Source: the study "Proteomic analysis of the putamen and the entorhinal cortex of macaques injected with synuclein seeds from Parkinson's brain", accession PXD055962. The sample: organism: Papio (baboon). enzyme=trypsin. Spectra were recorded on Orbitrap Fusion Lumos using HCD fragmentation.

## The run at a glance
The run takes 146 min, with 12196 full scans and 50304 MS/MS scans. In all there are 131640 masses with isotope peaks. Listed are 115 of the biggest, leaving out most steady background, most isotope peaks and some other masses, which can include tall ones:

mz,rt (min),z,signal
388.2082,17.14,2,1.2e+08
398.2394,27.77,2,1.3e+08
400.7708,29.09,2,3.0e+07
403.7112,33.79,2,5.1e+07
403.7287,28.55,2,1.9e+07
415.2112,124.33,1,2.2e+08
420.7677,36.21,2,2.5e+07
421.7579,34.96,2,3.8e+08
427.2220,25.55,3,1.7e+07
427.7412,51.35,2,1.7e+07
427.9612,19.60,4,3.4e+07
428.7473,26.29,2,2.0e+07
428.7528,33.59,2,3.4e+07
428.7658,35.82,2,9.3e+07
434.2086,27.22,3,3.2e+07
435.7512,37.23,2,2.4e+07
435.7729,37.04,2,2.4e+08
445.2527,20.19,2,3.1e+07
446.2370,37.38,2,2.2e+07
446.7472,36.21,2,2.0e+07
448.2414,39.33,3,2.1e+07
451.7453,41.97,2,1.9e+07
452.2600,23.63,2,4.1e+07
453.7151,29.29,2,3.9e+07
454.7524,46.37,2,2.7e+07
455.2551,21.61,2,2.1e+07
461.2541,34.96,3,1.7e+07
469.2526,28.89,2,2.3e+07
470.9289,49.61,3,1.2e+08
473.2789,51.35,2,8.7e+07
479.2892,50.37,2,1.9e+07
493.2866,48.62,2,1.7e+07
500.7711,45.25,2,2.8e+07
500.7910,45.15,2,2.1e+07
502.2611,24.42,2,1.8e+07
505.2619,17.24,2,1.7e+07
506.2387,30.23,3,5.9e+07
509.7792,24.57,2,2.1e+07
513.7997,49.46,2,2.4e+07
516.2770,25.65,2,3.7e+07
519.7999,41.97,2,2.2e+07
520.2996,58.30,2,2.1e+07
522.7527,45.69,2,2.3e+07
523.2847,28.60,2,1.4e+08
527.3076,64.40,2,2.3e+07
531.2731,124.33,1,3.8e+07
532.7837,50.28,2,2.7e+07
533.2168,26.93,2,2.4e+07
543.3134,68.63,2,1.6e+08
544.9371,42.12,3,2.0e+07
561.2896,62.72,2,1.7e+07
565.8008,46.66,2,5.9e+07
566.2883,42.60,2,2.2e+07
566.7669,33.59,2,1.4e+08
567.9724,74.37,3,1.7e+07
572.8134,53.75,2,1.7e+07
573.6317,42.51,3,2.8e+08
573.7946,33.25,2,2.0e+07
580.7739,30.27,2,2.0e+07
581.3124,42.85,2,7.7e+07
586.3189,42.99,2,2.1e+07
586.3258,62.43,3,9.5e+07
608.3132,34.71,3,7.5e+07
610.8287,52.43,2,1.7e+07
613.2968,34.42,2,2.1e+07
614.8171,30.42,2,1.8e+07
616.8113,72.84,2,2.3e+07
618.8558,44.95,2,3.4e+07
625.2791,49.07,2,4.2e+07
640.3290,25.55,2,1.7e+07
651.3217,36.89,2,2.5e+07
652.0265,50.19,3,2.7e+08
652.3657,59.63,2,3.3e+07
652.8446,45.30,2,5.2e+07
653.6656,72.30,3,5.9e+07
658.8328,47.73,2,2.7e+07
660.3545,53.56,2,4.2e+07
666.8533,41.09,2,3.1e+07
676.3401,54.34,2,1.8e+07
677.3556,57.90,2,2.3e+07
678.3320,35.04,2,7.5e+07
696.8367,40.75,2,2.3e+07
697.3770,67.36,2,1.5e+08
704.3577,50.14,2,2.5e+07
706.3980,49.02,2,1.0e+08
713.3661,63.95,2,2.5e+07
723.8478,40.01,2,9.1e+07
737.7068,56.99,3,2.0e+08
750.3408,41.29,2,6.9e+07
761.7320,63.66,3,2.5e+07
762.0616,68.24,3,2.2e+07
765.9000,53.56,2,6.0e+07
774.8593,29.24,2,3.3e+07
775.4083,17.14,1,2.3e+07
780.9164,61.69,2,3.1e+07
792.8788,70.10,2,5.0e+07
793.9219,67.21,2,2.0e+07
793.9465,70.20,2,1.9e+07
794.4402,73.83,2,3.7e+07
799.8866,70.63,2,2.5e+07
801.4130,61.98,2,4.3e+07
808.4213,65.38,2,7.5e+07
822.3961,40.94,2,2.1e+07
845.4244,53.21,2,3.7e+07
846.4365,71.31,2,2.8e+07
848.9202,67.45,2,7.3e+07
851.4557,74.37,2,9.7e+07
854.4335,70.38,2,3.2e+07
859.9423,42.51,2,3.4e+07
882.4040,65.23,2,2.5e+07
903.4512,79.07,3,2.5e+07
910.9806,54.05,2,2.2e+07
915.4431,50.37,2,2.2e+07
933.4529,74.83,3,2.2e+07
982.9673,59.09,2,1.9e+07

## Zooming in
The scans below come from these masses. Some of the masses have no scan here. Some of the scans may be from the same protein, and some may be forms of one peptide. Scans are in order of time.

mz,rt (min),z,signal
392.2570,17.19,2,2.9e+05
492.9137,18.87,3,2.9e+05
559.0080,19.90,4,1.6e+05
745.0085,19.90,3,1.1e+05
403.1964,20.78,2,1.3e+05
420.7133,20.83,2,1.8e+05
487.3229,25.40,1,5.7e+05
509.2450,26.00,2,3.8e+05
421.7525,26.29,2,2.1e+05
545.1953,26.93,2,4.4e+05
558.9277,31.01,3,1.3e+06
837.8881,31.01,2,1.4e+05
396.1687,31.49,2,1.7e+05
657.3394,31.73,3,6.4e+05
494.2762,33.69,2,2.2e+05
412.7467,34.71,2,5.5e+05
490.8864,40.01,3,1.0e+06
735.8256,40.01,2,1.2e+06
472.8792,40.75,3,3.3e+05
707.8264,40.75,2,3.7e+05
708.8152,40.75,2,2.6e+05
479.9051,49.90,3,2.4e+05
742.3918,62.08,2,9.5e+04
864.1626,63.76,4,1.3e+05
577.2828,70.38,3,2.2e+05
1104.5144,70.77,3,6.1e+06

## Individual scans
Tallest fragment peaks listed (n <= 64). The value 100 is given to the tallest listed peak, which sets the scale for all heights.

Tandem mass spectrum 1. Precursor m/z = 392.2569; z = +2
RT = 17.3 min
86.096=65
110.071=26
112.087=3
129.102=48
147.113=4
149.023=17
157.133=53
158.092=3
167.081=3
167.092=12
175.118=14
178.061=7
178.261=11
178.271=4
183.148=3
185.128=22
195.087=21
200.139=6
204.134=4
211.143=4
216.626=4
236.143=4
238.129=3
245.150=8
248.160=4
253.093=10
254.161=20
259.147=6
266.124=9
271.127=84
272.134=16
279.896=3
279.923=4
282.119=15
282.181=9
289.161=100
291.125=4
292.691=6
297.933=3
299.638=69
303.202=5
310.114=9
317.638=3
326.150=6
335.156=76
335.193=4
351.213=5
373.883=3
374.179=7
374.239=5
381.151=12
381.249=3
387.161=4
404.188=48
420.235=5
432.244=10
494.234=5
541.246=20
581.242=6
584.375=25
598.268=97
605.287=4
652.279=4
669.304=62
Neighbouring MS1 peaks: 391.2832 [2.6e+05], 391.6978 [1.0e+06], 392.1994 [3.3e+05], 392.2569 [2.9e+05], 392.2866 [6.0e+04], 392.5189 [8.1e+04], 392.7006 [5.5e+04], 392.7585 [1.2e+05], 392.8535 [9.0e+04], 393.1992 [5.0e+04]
Annotation: {"147.113": "y_1", "204.134": "y_2", "303.202": "y_3", "374.239": "y_4", "584.375": "y_6", "292.691": "y_6^2+", "200.139": "b_2", "129.102": "y_1-H2O", "282.181": "b_6-NH3^2+", "86.096": "imm(L/I)"}
Plausible peptides:
1. AKPLAVGK: 90%

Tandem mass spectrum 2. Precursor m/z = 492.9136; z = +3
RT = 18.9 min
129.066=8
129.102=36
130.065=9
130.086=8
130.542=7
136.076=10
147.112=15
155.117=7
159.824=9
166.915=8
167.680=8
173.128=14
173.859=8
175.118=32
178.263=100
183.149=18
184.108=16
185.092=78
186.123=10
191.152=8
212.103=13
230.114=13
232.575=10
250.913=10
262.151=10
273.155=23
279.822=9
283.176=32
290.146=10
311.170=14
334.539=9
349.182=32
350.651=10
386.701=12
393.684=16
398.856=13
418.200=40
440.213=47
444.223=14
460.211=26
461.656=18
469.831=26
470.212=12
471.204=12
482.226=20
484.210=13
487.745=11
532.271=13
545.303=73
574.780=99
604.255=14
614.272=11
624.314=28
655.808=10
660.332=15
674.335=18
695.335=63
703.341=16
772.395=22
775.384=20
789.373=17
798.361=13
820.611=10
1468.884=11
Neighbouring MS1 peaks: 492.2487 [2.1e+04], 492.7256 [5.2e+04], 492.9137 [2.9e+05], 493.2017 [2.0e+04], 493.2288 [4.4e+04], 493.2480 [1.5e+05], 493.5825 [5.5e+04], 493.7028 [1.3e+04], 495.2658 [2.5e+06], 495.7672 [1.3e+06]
Annotation: {"175.118": "y_1", "262.151": "y_2", "349.182": "y_3", "545.303": "y_5", "273.155": "y_5^2+", "660.332": "y_6", "789.373": "y_7", "487.745": "y_9^2+", "574.780": "y_11^2+", "624.314": "y_12^2+", "703.341": "y_14^2+", "129.066": "b_2", "230.114": "b_3", "212.103": "b_3-H2O", "311.170": "b_4-H2O"}
Plausible peptides:
1. AGTVSSGKEDPVSSR: 99%

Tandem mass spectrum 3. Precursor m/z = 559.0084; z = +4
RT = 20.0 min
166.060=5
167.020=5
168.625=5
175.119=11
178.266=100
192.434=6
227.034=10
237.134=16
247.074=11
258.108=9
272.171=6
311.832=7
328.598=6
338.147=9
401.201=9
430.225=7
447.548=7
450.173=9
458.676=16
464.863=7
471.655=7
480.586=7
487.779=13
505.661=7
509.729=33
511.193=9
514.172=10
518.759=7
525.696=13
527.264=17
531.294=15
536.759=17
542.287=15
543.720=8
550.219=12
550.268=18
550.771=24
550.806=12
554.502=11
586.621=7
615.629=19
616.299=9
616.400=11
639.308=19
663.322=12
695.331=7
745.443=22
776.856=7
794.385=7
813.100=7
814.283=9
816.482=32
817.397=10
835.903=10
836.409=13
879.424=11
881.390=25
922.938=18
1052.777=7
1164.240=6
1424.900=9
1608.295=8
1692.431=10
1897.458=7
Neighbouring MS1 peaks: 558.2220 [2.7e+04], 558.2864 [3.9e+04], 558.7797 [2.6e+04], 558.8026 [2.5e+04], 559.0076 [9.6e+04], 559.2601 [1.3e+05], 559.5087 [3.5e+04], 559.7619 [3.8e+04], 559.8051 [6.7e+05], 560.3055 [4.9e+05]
Annotation: {"794.385": "y_8", "835.903": "y_17^2+", "879.424": "y_18^2+", "586.621": "y_18^3+", "922.938": "y_19^2+", "615.629": "y_19^3+", "639.308": "y_20^3+", "247.074": "b_2", "554.502": "precursor-H2O^4+", "836.409": "y_17^2+ 13C"}
Plausible peptides:
1. MDAASSGEGRPVSGHTDTTASAK: 90%

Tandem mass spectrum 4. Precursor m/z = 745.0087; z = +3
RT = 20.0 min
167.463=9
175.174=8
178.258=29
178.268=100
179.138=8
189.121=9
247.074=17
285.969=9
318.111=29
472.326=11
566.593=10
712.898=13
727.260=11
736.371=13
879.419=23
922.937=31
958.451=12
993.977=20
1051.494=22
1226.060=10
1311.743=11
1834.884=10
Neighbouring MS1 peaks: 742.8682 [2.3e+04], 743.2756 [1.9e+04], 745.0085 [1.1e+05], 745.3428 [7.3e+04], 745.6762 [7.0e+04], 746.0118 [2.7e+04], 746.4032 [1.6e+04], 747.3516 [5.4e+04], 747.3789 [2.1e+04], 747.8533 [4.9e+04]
The same neutral mass as scan 3, in a different charge state and at about the same time. Recurring here: that scan's b_2, y_18^2+ and y_19^2+.
Annotation: {"879.419": "y_18^2+", "922.937": "y_19^2+", "958.451": "y_20^2+", "993.977": "y_21^2+", "1051.494": "y_22^2+", "247.074": "b_2", "318.111": "b_3"}
Plausible peptides:
1. MDAASSGEGRPVSGHTDTTASAK: 60%

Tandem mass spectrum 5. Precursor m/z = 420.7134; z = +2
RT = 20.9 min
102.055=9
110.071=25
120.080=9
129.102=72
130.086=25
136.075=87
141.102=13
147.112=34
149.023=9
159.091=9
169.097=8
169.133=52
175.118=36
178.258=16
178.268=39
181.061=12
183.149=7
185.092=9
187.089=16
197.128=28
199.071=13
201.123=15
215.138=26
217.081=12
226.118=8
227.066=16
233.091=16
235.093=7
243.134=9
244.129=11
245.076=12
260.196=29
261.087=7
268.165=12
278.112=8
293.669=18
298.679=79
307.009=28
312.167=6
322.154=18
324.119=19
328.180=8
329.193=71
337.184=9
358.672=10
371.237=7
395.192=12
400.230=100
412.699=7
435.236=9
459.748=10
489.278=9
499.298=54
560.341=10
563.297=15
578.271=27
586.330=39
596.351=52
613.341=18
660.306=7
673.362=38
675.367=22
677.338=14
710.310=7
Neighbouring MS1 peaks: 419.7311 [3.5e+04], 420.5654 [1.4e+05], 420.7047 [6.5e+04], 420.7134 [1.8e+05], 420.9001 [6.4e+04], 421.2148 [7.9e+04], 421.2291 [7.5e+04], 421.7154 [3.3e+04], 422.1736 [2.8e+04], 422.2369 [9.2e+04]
Annotation: {"175.118": "y_1", "329.193": "y_3", "400.230": "y_4", "499.298": "y_5", "596.351": "y_6", "298.679": "y_6^2+", "245.076": "b_2", "312.167": "y_3-NH3", "227.066": "b_2-H2O", "324.119": "b_3-H2O", "102.055": "a_1", "217.081": "a_2", "226.118": "int. APG", "268.165": "int. PVA"}
Plausible peptides:
1. EDPVAPGR: 99%

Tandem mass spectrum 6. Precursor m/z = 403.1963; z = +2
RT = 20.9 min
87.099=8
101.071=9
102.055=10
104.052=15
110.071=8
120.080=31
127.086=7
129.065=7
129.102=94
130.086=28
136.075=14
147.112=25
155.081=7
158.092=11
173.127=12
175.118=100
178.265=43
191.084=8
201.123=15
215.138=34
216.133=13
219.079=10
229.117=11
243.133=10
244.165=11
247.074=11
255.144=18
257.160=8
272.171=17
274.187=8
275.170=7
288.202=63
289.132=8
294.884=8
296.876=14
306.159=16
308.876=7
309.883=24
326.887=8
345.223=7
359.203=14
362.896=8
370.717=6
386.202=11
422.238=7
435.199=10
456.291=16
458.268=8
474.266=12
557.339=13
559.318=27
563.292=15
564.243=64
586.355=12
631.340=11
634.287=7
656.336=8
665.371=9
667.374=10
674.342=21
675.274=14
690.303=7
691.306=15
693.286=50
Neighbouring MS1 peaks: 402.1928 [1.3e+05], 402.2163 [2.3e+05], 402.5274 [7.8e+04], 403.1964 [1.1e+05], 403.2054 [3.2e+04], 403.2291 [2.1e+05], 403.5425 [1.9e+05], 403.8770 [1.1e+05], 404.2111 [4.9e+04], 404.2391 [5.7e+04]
Annotation: {"175.118": "y_1", "272.171": "y_2", "359.203": "y_3", "458.268": "y_4", "559.318": "y_5", "674.342": "y_6", "247.074": "b_2", "158.092": "y_1-NH3", "255.144": "y_2-NH3", "656.336": "y_6-H2O", "219.079": "a_2", "104.052": "imm(M)"}
Plausible peptides:
1. MDTVSPR: 99%

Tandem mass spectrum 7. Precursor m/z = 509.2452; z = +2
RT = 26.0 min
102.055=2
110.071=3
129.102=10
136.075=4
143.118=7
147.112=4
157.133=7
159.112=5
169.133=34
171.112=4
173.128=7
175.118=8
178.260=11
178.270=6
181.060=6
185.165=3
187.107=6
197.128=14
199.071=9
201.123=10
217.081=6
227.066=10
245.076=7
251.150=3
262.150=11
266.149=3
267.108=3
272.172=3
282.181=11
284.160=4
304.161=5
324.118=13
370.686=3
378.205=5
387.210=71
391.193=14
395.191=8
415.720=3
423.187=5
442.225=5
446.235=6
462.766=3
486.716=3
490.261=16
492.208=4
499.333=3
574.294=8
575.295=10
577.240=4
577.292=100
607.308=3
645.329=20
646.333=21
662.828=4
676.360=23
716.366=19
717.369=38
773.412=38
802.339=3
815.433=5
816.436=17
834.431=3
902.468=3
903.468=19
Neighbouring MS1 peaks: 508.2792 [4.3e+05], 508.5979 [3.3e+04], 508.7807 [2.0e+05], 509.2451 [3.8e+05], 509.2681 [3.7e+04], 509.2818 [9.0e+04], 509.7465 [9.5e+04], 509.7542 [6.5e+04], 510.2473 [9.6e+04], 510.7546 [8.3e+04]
Annotation: {"175.118": "y_1", "262.150": "y_2", "391.193": "y_3", "490.261": "y_4", "577.292": "y_5", "676.360": "y_6", "773.412": "y_7", "387.210": "y_7^2+", "245.076": "b_2", "378.205": "y_7-H2O^2+", "227.066": "b_2-H2O", "324.118": "b_3-H2O", "423.187": "b_4-H2O", "102.055": "a_1", "217.081": "a_2", "159.112": "int. VS-CO", "169.133": "int. PV-CO", "187.107": "int. VS", "197.128": "int. PV", "266.149": "int. PVS-H2O", "284.160": "int. PVS"}
Plausible peptides:
1. EDPVSVESR: 99%
Further peaks fit a co-eluting peptide: LSVAAQEAAR (2+, m/z 508.28): b_2 201.123, y_4 446.235, y_5 574.294, y_6 645.329, y_7 716.366, y_8 815.433, y_9 902.468

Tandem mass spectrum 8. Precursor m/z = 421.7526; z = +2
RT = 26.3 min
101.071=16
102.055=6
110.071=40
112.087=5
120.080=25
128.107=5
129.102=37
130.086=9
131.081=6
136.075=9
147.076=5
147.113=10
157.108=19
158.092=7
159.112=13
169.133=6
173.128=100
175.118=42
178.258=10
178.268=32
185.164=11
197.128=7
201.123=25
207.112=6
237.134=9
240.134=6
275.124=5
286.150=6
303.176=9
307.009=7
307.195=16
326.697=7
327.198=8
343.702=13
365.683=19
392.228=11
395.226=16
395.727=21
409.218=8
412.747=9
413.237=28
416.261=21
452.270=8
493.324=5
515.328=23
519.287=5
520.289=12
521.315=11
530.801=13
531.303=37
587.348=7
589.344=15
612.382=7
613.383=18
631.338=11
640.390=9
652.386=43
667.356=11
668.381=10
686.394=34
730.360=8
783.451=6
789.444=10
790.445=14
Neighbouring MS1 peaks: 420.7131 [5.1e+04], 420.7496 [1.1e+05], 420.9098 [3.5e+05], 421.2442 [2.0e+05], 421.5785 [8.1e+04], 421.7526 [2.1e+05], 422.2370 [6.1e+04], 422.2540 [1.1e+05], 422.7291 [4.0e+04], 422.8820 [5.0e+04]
Annotation: {"175.118": "y_1", "589.344": "y_5", "686.394": "y_6", "343.702": "y_6^2+", "521.315": "b_5", "668.381": "b_6", "157.108": "y_1-H2O", "158.092": "y_1-NH3", "237.134": "b_2-NH3", "493.324": "a_5", "640.390": "a_6", "412.747": "precursor-H2O^2+", "413.237": "precursor-NH3^2+", "112.087": "imm(R-NH3)", "120.080": "imm(F)"}
Plausible peptides:
1. RPPGLFR: 90%
Further peaks fit a co-eluting peptide: TVSALHHVLQR (3+, m/z 420.91): b_2 201.123, y_2 303.176, y_3 416.261, y_4 515.328, y_5 652.386, y_6 789.444

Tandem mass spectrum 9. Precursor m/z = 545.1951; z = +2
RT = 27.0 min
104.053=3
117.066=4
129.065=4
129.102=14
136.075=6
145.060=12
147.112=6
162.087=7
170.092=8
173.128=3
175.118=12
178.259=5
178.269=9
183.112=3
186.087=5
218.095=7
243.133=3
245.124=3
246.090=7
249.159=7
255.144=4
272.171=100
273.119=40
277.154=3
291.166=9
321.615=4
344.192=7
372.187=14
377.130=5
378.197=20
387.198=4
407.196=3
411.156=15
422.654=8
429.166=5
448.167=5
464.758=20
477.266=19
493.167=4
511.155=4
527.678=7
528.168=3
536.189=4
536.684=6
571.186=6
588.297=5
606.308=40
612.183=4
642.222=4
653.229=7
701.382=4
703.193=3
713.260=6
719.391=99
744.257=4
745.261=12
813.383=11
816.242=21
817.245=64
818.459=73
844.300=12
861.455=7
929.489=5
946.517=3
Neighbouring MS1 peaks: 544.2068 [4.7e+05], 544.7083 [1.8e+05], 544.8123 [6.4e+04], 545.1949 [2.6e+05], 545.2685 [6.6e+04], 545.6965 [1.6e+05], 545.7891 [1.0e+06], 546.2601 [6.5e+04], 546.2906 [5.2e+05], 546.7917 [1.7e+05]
Annotation: {"175.118": "y_1", "272.171": "y_2", "411.156": "y_3", "571.186": "y_4", "642.222": "y_5", "321.615": "y_5^2+", "713.260": "y_6", "844.300": "y_7", "422.654": "y_7^2+", "246.090": "b_2", "377.130": "b_3", "448.167": "b_4", "255.144": "y_2-NH3", "218.095": "a_2", "536.189": "precursor-H2O^2+", "536.684": "precursor-NH3^2+", "104.053": "imm(M)"}
Plausible peptides:
1. NMMAAC[+57.0215]DPR with an aluminium ion in place of three protons (+23.958 Da); the site is not settled: 90%

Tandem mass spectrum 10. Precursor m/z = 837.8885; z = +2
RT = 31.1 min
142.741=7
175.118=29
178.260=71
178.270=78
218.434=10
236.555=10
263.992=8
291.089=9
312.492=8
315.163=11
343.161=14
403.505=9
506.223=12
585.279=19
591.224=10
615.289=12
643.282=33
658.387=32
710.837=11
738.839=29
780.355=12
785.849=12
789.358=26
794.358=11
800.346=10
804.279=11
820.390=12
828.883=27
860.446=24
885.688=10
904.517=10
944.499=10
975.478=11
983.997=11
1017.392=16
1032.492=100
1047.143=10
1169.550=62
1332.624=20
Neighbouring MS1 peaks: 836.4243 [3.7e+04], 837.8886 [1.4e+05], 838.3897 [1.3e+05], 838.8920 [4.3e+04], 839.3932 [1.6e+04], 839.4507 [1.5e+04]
Annotation: {"175.118": "y_1", "658.387": "y_5", "860.446": "y_7", "975.478": "y_8", "1032.492": "y_9", "1169.550": "y_10", "585.279": "y_10^2+", "1332.624": "y_11", "738.839": "y_13^2+", "789.358": "y_14^2+", "343.161": "b_4", "506.223": "b_5", "643.282": "b_6", "1017.392": "b_10", "780.355": "y_14-H2O^2+", "315.163": "a_4", "615.289": "a_6", "828.883": "precursor-H2O^2+"}
Plausible peptides:
1. PTGSYHGDSDLQLER: 99%

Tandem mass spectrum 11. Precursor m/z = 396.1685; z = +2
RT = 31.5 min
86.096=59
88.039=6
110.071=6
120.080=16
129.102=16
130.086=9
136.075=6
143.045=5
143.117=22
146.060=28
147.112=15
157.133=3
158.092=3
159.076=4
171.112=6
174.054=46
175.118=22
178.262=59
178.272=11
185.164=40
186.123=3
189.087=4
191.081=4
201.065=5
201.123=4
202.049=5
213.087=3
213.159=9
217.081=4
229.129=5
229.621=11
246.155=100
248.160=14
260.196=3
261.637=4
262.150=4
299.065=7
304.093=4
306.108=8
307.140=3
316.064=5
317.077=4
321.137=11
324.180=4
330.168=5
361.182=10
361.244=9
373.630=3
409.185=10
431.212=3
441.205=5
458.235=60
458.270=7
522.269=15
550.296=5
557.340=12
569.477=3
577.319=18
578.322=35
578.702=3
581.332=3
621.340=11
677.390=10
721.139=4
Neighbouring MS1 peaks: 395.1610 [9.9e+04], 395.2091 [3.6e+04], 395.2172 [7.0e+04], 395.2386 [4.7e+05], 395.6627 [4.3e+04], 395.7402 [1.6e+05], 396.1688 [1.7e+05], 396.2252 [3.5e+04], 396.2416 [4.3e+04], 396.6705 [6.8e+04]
Annotation: none
Plausible peptides: unassigned

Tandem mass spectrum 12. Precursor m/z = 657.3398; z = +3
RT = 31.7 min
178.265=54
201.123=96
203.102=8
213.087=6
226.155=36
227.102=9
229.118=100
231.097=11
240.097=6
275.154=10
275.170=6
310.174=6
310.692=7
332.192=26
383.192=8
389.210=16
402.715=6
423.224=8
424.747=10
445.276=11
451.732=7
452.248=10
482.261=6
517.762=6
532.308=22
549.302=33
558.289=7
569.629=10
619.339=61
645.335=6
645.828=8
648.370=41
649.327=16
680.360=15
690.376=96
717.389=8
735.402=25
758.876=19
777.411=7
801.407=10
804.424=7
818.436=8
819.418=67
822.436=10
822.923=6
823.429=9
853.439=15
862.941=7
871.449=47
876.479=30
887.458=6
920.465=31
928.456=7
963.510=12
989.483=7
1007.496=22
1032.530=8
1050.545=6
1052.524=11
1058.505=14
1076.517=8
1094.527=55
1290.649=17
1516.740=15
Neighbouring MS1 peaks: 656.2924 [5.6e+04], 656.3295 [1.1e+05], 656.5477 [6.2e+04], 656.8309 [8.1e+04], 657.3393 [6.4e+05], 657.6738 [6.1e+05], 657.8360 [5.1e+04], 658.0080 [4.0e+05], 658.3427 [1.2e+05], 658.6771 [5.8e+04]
Annotation: {"275.170": "y_2", "332.192": "y_3", "445.276": "y_4", "532.308": "y_5", "619.339": "y_6", "310.174": "y_6^2+", "690.376": "y_7", "819.418": "y_8", "920.465": "y_9", "1007.496": "y_10", "1094.527": "y_11", "1290.649": "y_13", "645.828": "y_13^2+", "1516.740": "y_15", "758.876": "y_15^2+", "822.923": "y_16^2+", "871.449": "y_17^2+", "229.118": "b_2", "680.360": "b_6", "777.411": "b_7", "389.210": "b_7^2+", "876.479": "b_8", "963.510": "b_9", "482.261": "b_9^2+", "1050.545": "b_10", "801.407": "y_8-H2O", "451.732": "y_9-H2O^2+", "989.483": "y_10-H2O", "1076.517": "y_11-H2O", "862.941": "y_17-NH3^2+", "1032.530": "b_10-H2O", "201.123": "a_2", "203.102": "int. TE-CO", "213.087": "int. TE-H2O", "226.155": "int. PK", "227.102": "int. EP", "231.097": "int. TE", "423.224": "int. PEPV", "452.248": "int. EPKP", "549.302": "int. PKPEP", "648.370": "int. PKPEPV", "823.429": "y_16^2+ 13C"}
Plausible peptides:
1. VEPKPEPVSSTEASSLGQK: 99%

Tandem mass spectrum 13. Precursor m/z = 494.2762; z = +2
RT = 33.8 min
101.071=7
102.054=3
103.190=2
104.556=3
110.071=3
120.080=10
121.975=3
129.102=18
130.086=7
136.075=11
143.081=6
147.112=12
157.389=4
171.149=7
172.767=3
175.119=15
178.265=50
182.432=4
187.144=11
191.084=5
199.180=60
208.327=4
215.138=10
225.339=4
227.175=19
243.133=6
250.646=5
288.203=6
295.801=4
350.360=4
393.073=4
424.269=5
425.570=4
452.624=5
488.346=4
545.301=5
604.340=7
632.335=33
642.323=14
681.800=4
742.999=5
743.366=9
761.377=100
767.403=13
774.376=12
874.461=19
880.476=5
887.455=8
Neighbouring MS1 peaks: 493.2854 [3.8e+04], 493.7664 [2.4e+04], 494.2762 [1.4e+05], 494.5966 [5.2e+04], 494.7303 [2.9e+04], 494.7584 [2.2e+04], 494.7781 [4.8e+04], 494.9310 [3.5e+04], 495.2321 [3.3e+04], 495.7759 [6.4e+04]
Annotation: {"175.119": "y_1", "288.203": "y_2", "545.301": "y_4", "632.335": "y_5", "761.377": "y_6", "874.461": "y_7", "227.175": "b_2", "743.366": "y_6-H2O", "199.180": "a_2", "215.138": "int. LE-CO", "243.133": "int. LE", "101.071": "imm(Q)", "102.054": "imm(E)"}
Plausible peptides:
1. LLESEQLR: 99%

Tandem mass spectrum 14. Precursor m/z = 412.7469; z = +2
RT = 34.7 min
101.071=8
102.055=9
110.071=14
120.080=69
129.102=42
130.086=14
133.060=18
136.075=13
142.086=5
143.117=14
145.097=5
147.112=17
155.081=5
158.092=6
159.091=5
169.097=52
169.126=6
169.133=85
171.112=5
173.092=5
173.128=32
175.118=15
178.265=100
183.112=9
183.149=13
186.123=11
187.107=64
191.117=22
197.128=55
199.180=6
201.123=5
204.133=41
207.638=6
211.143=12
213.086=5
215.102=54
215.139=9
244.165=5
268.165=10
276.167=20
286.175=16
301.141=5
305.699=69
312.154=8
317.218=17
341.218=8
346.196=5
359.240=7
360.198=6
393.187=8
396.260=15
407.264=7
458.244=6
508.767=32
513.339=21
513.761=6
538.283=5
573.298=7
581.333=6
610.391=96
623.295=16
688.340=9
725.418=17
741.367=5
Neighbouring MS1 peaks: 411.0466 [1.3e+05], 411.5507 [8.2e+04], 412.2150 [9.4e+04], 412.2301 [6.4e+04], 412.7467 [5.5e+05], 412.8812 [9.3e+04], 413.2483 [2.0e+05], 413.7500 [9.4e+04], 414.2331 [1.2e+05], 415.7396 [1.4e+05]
Annotation: {"147.112": "y_1", "204.133": "y_2", "317.218": "y_3", "207.638": "y_4^2+", "513.339": "y_5", "610.391": "y_6", "305.699": "y_6^2+", "725.418": "y_7", "215.102": "b_2", "312.154": "b_3", "129.102": "y_1-H2O", "130.086": "y_1-NH3", "186.123": "y_2-H2O", "396.260": "y_4-H2O", "187.107": "a_2", "268.165": "int. PLG", "407.264": "int. PVPL"}
Plausible peptides:
1. VDPVPLGK: 99%

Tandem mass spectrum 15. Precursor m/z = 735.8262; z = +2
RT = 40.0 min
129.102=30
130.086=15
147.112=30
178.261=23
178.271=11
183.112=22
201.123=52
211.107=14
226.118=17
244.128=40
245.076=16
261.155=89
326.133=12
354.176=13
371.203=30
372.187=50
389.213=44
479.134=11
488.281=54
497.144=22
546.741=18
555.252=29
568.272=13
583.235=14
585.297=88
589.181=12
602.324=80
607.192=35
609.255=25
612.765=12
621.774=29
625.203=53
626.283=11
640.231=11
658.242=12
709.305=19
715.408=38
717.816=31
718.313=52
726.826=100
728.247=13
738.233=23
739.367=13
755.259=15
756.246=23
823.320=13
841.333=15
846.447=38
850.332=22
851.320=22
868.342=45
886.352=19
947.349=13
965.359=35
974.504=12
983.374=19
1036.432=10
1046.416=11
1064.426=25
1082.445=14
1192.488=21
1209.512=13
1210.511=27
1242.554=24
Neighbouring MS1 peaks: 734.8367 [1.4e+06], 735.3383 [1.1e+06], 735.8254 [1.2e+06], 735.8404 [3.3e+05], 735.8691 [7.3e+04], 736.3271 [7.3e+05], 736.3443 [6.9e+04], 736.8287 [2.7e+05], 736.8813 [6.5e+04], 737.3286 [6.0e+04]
Annotation: {"147.112": "y_1", "261.155": "y_2", "389.213": "y_3", "488.281": "y_4", "602.324": "y_5", "715.408": "y_6", "846.447": "y_7", "974.504": "y_8", "621.774": "y_10^2+", "497.144": "b_4", "625.203": "b_5", "756.246": "b_6", "983.374": "b_8", "1082.445": "b_9", "129.102": "y_1-H2O", "130.086": "y_1-NH3", "244.128": "y_2-NH3", "371.203": "y_3-H2O", "372.187": "y_3-NH3", "585.297": "y_5-NH3", "555.252": "y_9-H2O^2+", "612.765": "y_10-H2O^2+", "211.107": "b_2-H2O", "326.133": "b_3-H2O", "479.134": "b_4-H2O", "607.192": "b_5-H2O", "738.233": "b_6-H2O", "851.320": "b_7-H2O", "965.359": "b_8-H2O", "1064.426": "b_9-H2O", "1192.488": "b_10-H2O", "201.123": "a_2", "728.247": "a_6", "726.826": "precursor-H2O^2+"}
Plausible peptides:
1. EVDEQMLNVQNK + an aluminium ion in place of three protons (+23.958 Da) (site open): 90%

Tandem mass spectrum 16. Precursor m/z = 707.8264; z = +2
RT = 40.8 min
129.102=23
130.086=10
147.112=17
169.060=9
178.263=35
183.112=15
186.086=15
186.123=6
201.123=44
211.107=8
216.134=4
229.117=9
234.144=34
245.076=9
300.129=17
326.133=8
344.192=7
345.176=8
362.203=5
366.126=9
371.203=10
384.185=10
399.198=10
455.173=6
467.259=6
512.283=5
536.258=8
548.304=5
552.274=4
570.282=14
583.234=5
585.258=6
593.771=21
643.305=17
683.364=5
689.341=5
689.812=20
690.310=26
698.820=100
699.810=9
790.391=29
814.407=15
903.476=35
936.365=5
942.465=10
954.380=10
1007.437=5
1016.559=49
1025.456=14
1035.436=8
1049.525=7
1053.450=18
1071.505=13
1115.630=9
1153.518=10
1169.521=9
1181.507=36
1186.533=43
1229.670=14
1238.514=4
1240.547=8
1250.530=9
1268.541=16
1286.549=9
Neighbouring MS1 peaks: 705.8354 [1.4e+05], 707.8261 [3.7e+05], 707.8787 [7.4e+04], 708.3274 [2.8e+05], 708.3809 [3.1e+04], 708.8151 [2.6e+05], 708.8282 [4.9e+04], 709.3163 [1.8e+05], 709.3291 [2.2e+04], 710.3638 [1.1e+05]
Annotation: none
Plausible peptides: no reliable match

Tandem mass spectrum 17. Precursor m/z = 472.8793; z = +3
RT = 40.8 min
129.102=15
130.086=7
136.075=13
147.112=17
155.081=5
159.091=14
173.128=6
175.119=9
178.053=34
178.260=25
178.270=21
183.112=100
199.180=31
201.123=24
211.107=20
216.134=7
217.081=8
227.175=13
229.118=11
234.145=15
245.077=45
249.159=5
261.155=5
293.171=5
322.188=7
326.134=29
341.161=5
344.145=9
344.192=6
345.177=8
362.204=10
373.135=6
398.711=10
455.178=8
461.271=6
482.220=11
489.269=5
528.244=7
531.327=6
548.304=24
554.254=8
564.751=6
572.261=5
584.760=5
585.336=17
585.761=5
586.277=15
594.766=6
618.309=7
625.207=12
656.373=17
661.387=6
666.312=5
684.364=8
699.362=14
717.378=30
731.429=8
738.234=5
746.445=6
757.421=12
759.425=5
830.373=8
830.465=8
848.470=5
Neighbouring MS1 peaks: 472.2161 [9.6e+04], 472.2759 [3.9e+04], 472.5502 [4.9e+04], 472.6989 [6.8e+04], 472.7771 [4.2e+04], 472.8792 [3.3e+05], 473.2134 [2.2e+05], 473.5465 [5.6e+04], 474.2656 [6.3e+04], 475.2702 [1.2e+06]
Annotation: {"147.112": "y_1", "234.145": "y_2", "362.204": "y_3", "461.271": "y_4", "548.304": "y_5", "661.387": "y_6", "594.766": "y_10^2+", "229.118": "b_2", "344.145": "b_3", "625.207": "b_5", "129.102": "y_1-H2O", "130.086": "y_1-NH3", "216.134": "y_2-H2O", "344.192": "y_3-H2O", "345.177": "y_3-NH3", "528.244": "y_9-H2O^2+", "585.761": "y_10-H2O^2+", "211.107": "b_2-H2O", "326.134": "b_3-H2O", "738.234": "b_6-H2O", "201.123": "a_2"}
Plausible peptides:
1. EVDEQMLSVQSK and an aluminium ion in place of three protons (+23.958 Da), position not fixed by the fragments: 90%

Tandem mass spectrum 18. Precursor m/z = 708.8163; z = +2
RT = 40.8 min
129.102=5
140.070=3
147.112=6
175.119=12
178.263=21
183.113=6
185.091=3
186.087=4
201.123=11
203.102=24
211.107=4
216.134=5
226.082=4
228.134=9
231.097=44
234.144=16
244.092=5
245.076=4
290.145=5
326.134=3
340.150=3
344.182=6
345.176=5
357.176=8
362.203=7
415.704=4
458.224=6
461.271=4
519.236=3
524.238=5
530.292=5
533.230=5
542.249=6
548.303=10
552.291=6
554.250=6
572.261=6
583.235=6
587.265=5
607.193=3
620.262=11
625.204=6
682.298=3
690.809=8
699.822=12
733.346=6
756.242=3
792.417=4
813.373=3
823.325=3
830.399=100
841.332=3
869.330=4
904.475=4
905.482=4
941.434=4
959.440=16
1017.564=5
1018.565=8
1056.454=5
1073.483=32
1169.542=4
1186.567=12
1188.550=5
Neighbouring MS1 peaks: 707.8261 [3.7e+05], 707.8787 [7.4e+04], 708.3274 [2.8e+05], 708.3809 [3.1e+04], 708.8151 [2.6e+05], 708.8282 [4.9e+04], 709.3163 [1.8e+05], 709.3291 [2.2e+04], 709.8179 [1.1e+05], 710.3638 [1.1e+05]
The same neutral mass as scan 17, at another charge and at about the same time. The peaks in common include scan 17's b_5, y_1, y_2, y_3, y_4 and y_5.
Annotation: {"147.112": "y_1", "234.144": "y_2", "362.203": "y_3", "461.271": "y_4", "548.303": "y_5", "1073.483": "y_9", "625.204": "b_5", "756.242": "b_6", "869.330": "b_7", "129.102": "y_1-H2O", "216.134": "y_2-H2O", "345.176": "y_3-NH3", "530.292": "y_5-H2O", "1056.454": "y_9-NH3", "211.107": "b_2-H2O", "326.134": "b_3-H2O", "607.193": "b_5-H2O", "201.123": "a_2", "841.332": "a_7"}
Plausible peptides:
1. EVDEQMLSVQSK and an aluminium ion in place of three protons (+23.958 Da), position not fixed by the fragments: 90%

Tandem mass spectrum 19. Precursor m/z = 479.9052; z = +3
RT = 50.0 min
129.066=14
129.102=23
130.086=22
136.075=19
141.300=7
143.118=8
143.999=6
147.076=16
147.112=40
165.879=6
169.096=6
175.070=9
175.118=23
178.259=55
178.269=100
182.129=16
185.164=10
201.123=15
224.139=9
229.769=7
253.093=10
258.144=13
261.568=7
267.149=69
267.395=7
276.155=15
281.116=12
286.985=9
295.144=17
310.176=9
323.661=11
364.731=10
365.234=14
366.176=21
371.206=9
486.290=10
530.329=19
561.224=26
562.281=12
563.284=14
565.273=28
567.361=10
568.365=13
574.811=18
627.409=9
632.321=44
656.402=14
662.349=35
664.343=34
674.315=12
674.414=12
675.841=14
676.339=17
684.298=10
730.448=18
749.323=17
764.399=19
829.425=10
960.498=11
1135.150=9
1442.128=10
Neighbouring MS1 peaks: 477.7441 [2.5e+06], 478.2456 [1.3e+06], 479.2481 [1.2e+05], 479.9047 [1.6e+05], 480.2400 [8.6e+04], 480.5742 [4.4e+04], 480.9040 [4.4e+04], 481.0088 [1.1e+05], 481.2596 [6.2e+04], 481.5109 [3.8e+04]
Annotation: {"147.112": "y_1", "276.155": "y_2", "764.399": "y_6", "574.811": "y_9^2+", "632.321": "y_10^2+", "675.841": "y_11^2+", "175.070": "b_2", "561.224": "b_5", "281.116": "b_5^2+", "674.315": "b_6", "129.102": "y_1-H2O", "130.086": "y_1-NH3", "258.144": "y_2-H2O", "147.076": "a_2", "676.339": "y_11^2+ 13C"}
Plausible peptides:
1. SSDDRIPMFLEK: 99%

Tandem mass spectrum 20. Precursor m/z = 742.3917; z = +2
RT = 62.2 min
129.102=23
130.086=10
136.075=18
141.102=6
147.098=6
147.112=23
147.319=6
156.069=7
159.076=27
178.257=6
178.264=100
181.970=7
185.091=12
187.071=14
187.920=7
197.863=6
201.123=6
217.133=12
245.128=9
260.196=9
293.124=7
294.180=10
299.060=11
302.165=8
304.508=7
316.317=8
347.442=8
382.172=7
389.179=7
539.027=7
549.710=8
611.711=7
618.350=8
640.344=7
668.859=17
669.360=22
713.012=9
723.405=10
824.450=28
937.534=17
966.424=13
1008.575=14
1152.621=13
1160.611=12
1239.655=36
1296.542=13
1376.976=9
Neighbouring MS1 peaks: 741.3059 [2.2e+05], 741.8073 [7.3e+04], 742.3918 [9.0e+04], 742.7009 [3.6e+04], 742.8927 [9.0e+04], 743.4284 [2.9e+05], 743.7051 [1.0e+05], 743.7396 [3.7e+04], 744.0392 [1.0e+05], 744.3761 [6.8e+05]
Annotation: {"147.112": "y_1", "260.196": "y_2", "723.405": "y_7", "824.450": "y_8", "937.534": "y_9", "1008.575": "y_10", "1152.621": "y_12", "1239.655": "y_13", "668.859": "y_14^2+", "245.128": "b_2", "389.179": "b_4", "129.102": "y_1-H2O", "130.086": "y_1-NH3", "217.133": "a_2", "669.360": "y_14^2+ 13C"}
Plausible peptides:
1. FPSGSALTGTFSALK: 99%

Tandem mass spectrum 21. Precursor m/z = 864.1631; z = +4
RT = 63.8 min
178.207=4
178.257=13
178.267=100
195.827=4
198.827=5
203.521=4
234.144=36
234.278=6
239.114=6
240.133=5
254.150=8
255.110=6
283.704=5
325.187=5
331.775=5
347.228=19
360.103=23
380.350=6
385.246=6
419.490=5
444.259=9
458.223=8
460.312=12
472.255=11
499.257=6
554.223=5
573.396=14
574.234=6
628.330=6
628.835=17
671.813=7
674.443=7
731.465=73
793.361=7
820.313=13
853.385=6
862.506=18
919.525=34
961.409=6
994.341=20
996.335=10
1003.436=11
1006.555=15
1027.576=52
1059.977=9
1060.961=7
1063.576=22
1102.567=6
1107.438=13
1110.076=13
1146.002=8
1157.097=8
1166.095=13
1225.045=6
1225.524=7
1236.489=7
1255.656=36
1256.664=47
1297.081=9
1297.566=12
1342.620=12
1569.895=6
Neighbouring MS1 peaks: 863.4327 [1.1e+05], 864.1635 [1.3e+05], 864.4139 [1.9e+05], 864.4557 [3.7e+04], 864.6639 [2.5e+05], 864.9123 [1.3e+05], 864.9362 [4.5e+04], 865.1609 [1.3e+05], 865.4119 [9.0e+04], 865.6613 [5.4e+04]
Annotation: {"234.144": "y_2", "347.228": "y_3", "460.312": "y_4", "573.396": "y_5", "674.443": "y_6", "731.465": "y_7", "862.506": "y_8", "919.525": "y_9", "1006.555": "y_10", "1063.576": "y_11", "1110.076": "y_23^2+", "458.223": "b_4", "820.313": "b_7", "1107.438": "b_9", "554.223": "b_9^2+", "1003.436": "b_17^2+", "1059.977": "b_18^2+", "240.133": "b_2-H2O", "385.246": "int. GTLL"}
Plausible peptides:
1. KEAESC[+57.0215]DC[+71.0371]LQGFQLTHSLGGGTGSGMGTLLISK: 35%
2. KEAESC[+57.0215]DC[+71.0371]LQGFQLTHSLGGGTGSGMGTLLLSK: 35%
Mass alone cannot separate the I and L versions.

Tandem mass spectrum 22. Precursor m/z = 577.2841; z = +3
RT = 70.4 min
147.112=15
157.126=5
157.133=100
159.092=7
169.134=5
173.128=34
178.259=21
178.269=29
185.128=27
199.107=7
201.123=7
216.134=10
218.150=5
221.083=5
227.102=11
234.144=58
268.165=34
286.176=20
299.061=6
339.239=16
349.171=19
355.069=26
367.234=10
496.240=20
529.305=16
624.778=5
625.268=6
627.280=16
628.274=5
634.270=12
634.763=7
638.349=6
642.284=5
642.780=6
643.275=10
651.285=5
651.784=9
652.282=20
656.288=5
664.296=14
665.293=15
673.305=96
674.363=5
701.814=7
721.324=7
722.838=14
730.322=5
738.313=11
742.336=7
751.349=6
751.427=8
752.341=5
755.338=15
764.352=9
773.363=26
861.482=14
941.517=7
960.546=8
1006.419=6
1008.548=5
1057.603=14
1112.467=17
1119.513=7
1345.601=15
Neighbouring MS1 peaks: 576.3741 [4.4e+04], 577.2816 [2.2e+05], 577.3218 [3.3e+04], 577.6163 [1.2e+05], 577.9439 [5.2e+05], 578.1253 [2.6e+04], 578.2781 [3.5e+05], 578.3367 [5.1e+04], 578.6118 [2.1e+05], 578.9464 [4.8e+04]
Annotation: none
Plausible peptides: no reliable match

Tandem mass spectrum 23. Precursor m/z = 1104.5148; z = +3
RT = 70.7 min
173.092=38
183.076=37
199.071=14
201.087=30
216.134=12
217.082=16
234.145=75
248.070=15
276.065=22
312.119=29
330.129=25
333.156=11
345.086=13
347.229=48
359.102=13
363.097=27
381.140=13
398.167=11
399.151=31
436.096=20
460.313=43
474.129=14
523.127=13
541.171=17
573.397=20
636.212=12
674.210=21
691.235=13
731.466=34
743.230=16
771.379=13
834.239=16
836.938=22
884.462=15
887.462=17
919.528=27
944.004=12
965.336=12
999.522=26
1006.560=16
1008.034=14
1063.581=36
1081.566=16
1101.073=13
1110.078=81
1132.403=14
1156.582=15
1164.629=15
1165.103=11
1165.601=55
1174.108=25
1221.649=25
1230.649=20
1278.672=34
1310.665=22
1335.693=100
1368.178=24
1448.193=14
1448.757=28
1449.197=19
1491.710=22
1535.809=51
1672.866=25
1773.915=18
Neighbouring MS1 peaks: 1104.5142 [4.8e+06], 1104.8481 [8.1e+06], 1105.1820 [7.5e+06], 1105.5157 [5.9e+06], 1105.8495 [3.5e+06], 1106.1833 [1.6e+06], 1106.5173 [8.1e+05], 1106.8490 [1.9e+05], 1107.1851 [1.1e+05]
Annotation: {"234.145": "y_2", "347.229": "y_3", "460.313": "y_4", "573.397": "y_5", "731.466": "y_7", "919.528": "y_9", "1006.560": "y_10", "1063.581": "y_11", "1164.629": "y_12", "1221.649": "y_13", "1278.672": "y_14", "1335.693": "y_15", "1535.809": "y_17", "1672.866": "y_18", "836.938": "y_18^2+", "1773.915": "y_19", "887.462": "y_19^2+", "944.004": "y_20^2+", "1008.034": "y_21^2+", "1081.566": "y_22^2+", "1110.078": "y_23^2+", "1174.108": "y_24^2+", "1230.649": "y_25^2+", "1310.665": "y_26^2+", "1368.178": "y_27^2+", "1448.193": "y_28^2+", "1491.710": "y_29^2+", "201.087": "b_2", "330.129": "b_3", "965.336": "b_8", "216.134": "y_2-H2O", "999.522": "y_21-NH3^2+", "1101.073": "y_23-H2O^2+", "1165.103": "y_24-H2O^2+", "1165.601": "y_24-NH3^2+", "183.076": "b_2-H2O", "312.119": "b_3-H2O", "399.151": "b_4-H2O", "674.210": "b_6-H2O", "834.239": "b_7-H2O", "1132.403": "b_10-H2O", "173.092": "a_2", "199.071": "int. ES-H2O", "217.082": "int. ES", "248.070": "int. SC[+57.0215]", "276.065": "int. C[+57.0215]D", "333.156": "int. QGF", "345.086": "int. SC[+57.0215]D-H2O", "363.097": "int. SC[+57.0215]D", "436.096": "int. C[+57.0215]DC[+57.0215]", "523.127": "int. SC[+57.0215]DC[+57.0215]"}
Plausible peptides:
1. EAESC[+57.0215]DC[+57.0215]LQGFQLTHSLGGGTGSGMGTLLISK: 70%
2. EAESC[+57.0215]DC[+57.0215]LQGFQLTHSLGGGTGSGMGTLLLSK: 30%
Mass alone cannot separate the I and L versions.

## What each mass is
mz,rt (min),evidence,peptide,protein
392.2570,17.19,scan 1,AKPLAVGK,GPRIN1
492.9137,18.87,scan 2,AGTVSSGKEDPVSSR,GPRIN1
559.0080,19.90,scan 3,MDAASSGEGRPVSGHTDTTASAK,GPRIN1
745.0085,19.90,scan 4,MDAASSGEGRPVSGHTDTTASAK (uncertain),"GPRIN1, if the peptide is right"
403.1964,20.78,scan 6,MDTVSPR,GPRIN1
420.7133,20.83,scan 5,EDPVAPGR,GPRIN1
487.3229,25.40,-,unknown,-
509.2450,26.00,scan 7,EDPVSVESR,GPRIN1
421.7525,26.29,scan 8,RPPGLFR,GPRIN1
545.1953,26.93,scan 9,"NMMAAC[+57.0215]DPR and an aluminium ion in place of three protons (+23.958 Da), position not fixed by the fragments",TUBB4B
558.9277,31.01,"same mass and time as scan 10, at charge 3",PTGSYHGDSDLQLER,a variant or close relative of TUBB4B
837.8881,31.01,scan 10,PTGSYHGDSDLQLER,a variant or close relative of TUBB4B
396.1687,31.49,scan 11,unknown,-
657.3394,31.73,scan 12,VEPKPEPVSSTEASSLGQK,GPRIN1
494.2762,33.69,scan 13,LLESEQLR,MADD
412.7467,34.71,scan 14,VDPVPLGK,GPRIN1
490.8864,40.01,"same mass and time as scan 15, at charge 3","EVDEQMLNVQNK plus an aluminium ion in place of three protons (+23.958 Da), site not determined",TUBB4B
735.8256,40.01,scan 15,EVDEQMLNVQNK with an aluminium ion in place of three protons (+23.958 Da); the site is not settled,TUBB4B
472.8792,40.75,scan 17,"EVDEQMLSVQSK, carrying an aluminium ion in place of three protons (+23.958 Da) at an undetermined site",a variant or close relative of TUBB4B
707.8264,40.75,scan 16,unknown,-
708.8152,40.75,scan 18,EVDEQMLSVQSK with an aluminium ion in place of three protons (+23.958 Da); the site is not settled,a variant or close relative of TUBB4B
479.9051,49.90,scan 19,SSDDRIPMFLEK,GPRIN1
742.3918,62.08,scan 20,FPSGSALTGTFSALK,TBCE
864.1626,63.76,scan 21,KEAESC[+57.0215]DC[+71.0371]LQGFQLTHSLGGGTGSGMGTLLISK (only a guess),"TUBB4B, if the peptide is right"
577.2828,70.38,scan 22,unknown,-
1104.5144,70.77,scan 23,EAESC[+57.0215]DC[+57.0215]LQGFQLTHSLGGGTGSGMGTLLISK (I or L uncertain),TUBB4B

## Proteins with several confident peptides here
- Scans 1, 2, 3, 5, 6, 7, 8, 12, 14 and 19: 10 peptides of G protein regulated inducer of neurite outgrowth 1 (GPRIN1, A0A096NAL5, Papio anubis). These scans cover residues 141-152, 193-200, 225-231, 377-399, 448-471, 542-549, 589-596, 749-767 and 987-993 of its 1013 residues. Scan 4 may belong here too.
- Scans 9, 10, 15, 17, 18 and 23: 5 peptides of Tubulin beta chain (TUBB4B, A0A2I3LVF9, Papio anubis) or of its close relatives. Scan 21 may belong here too.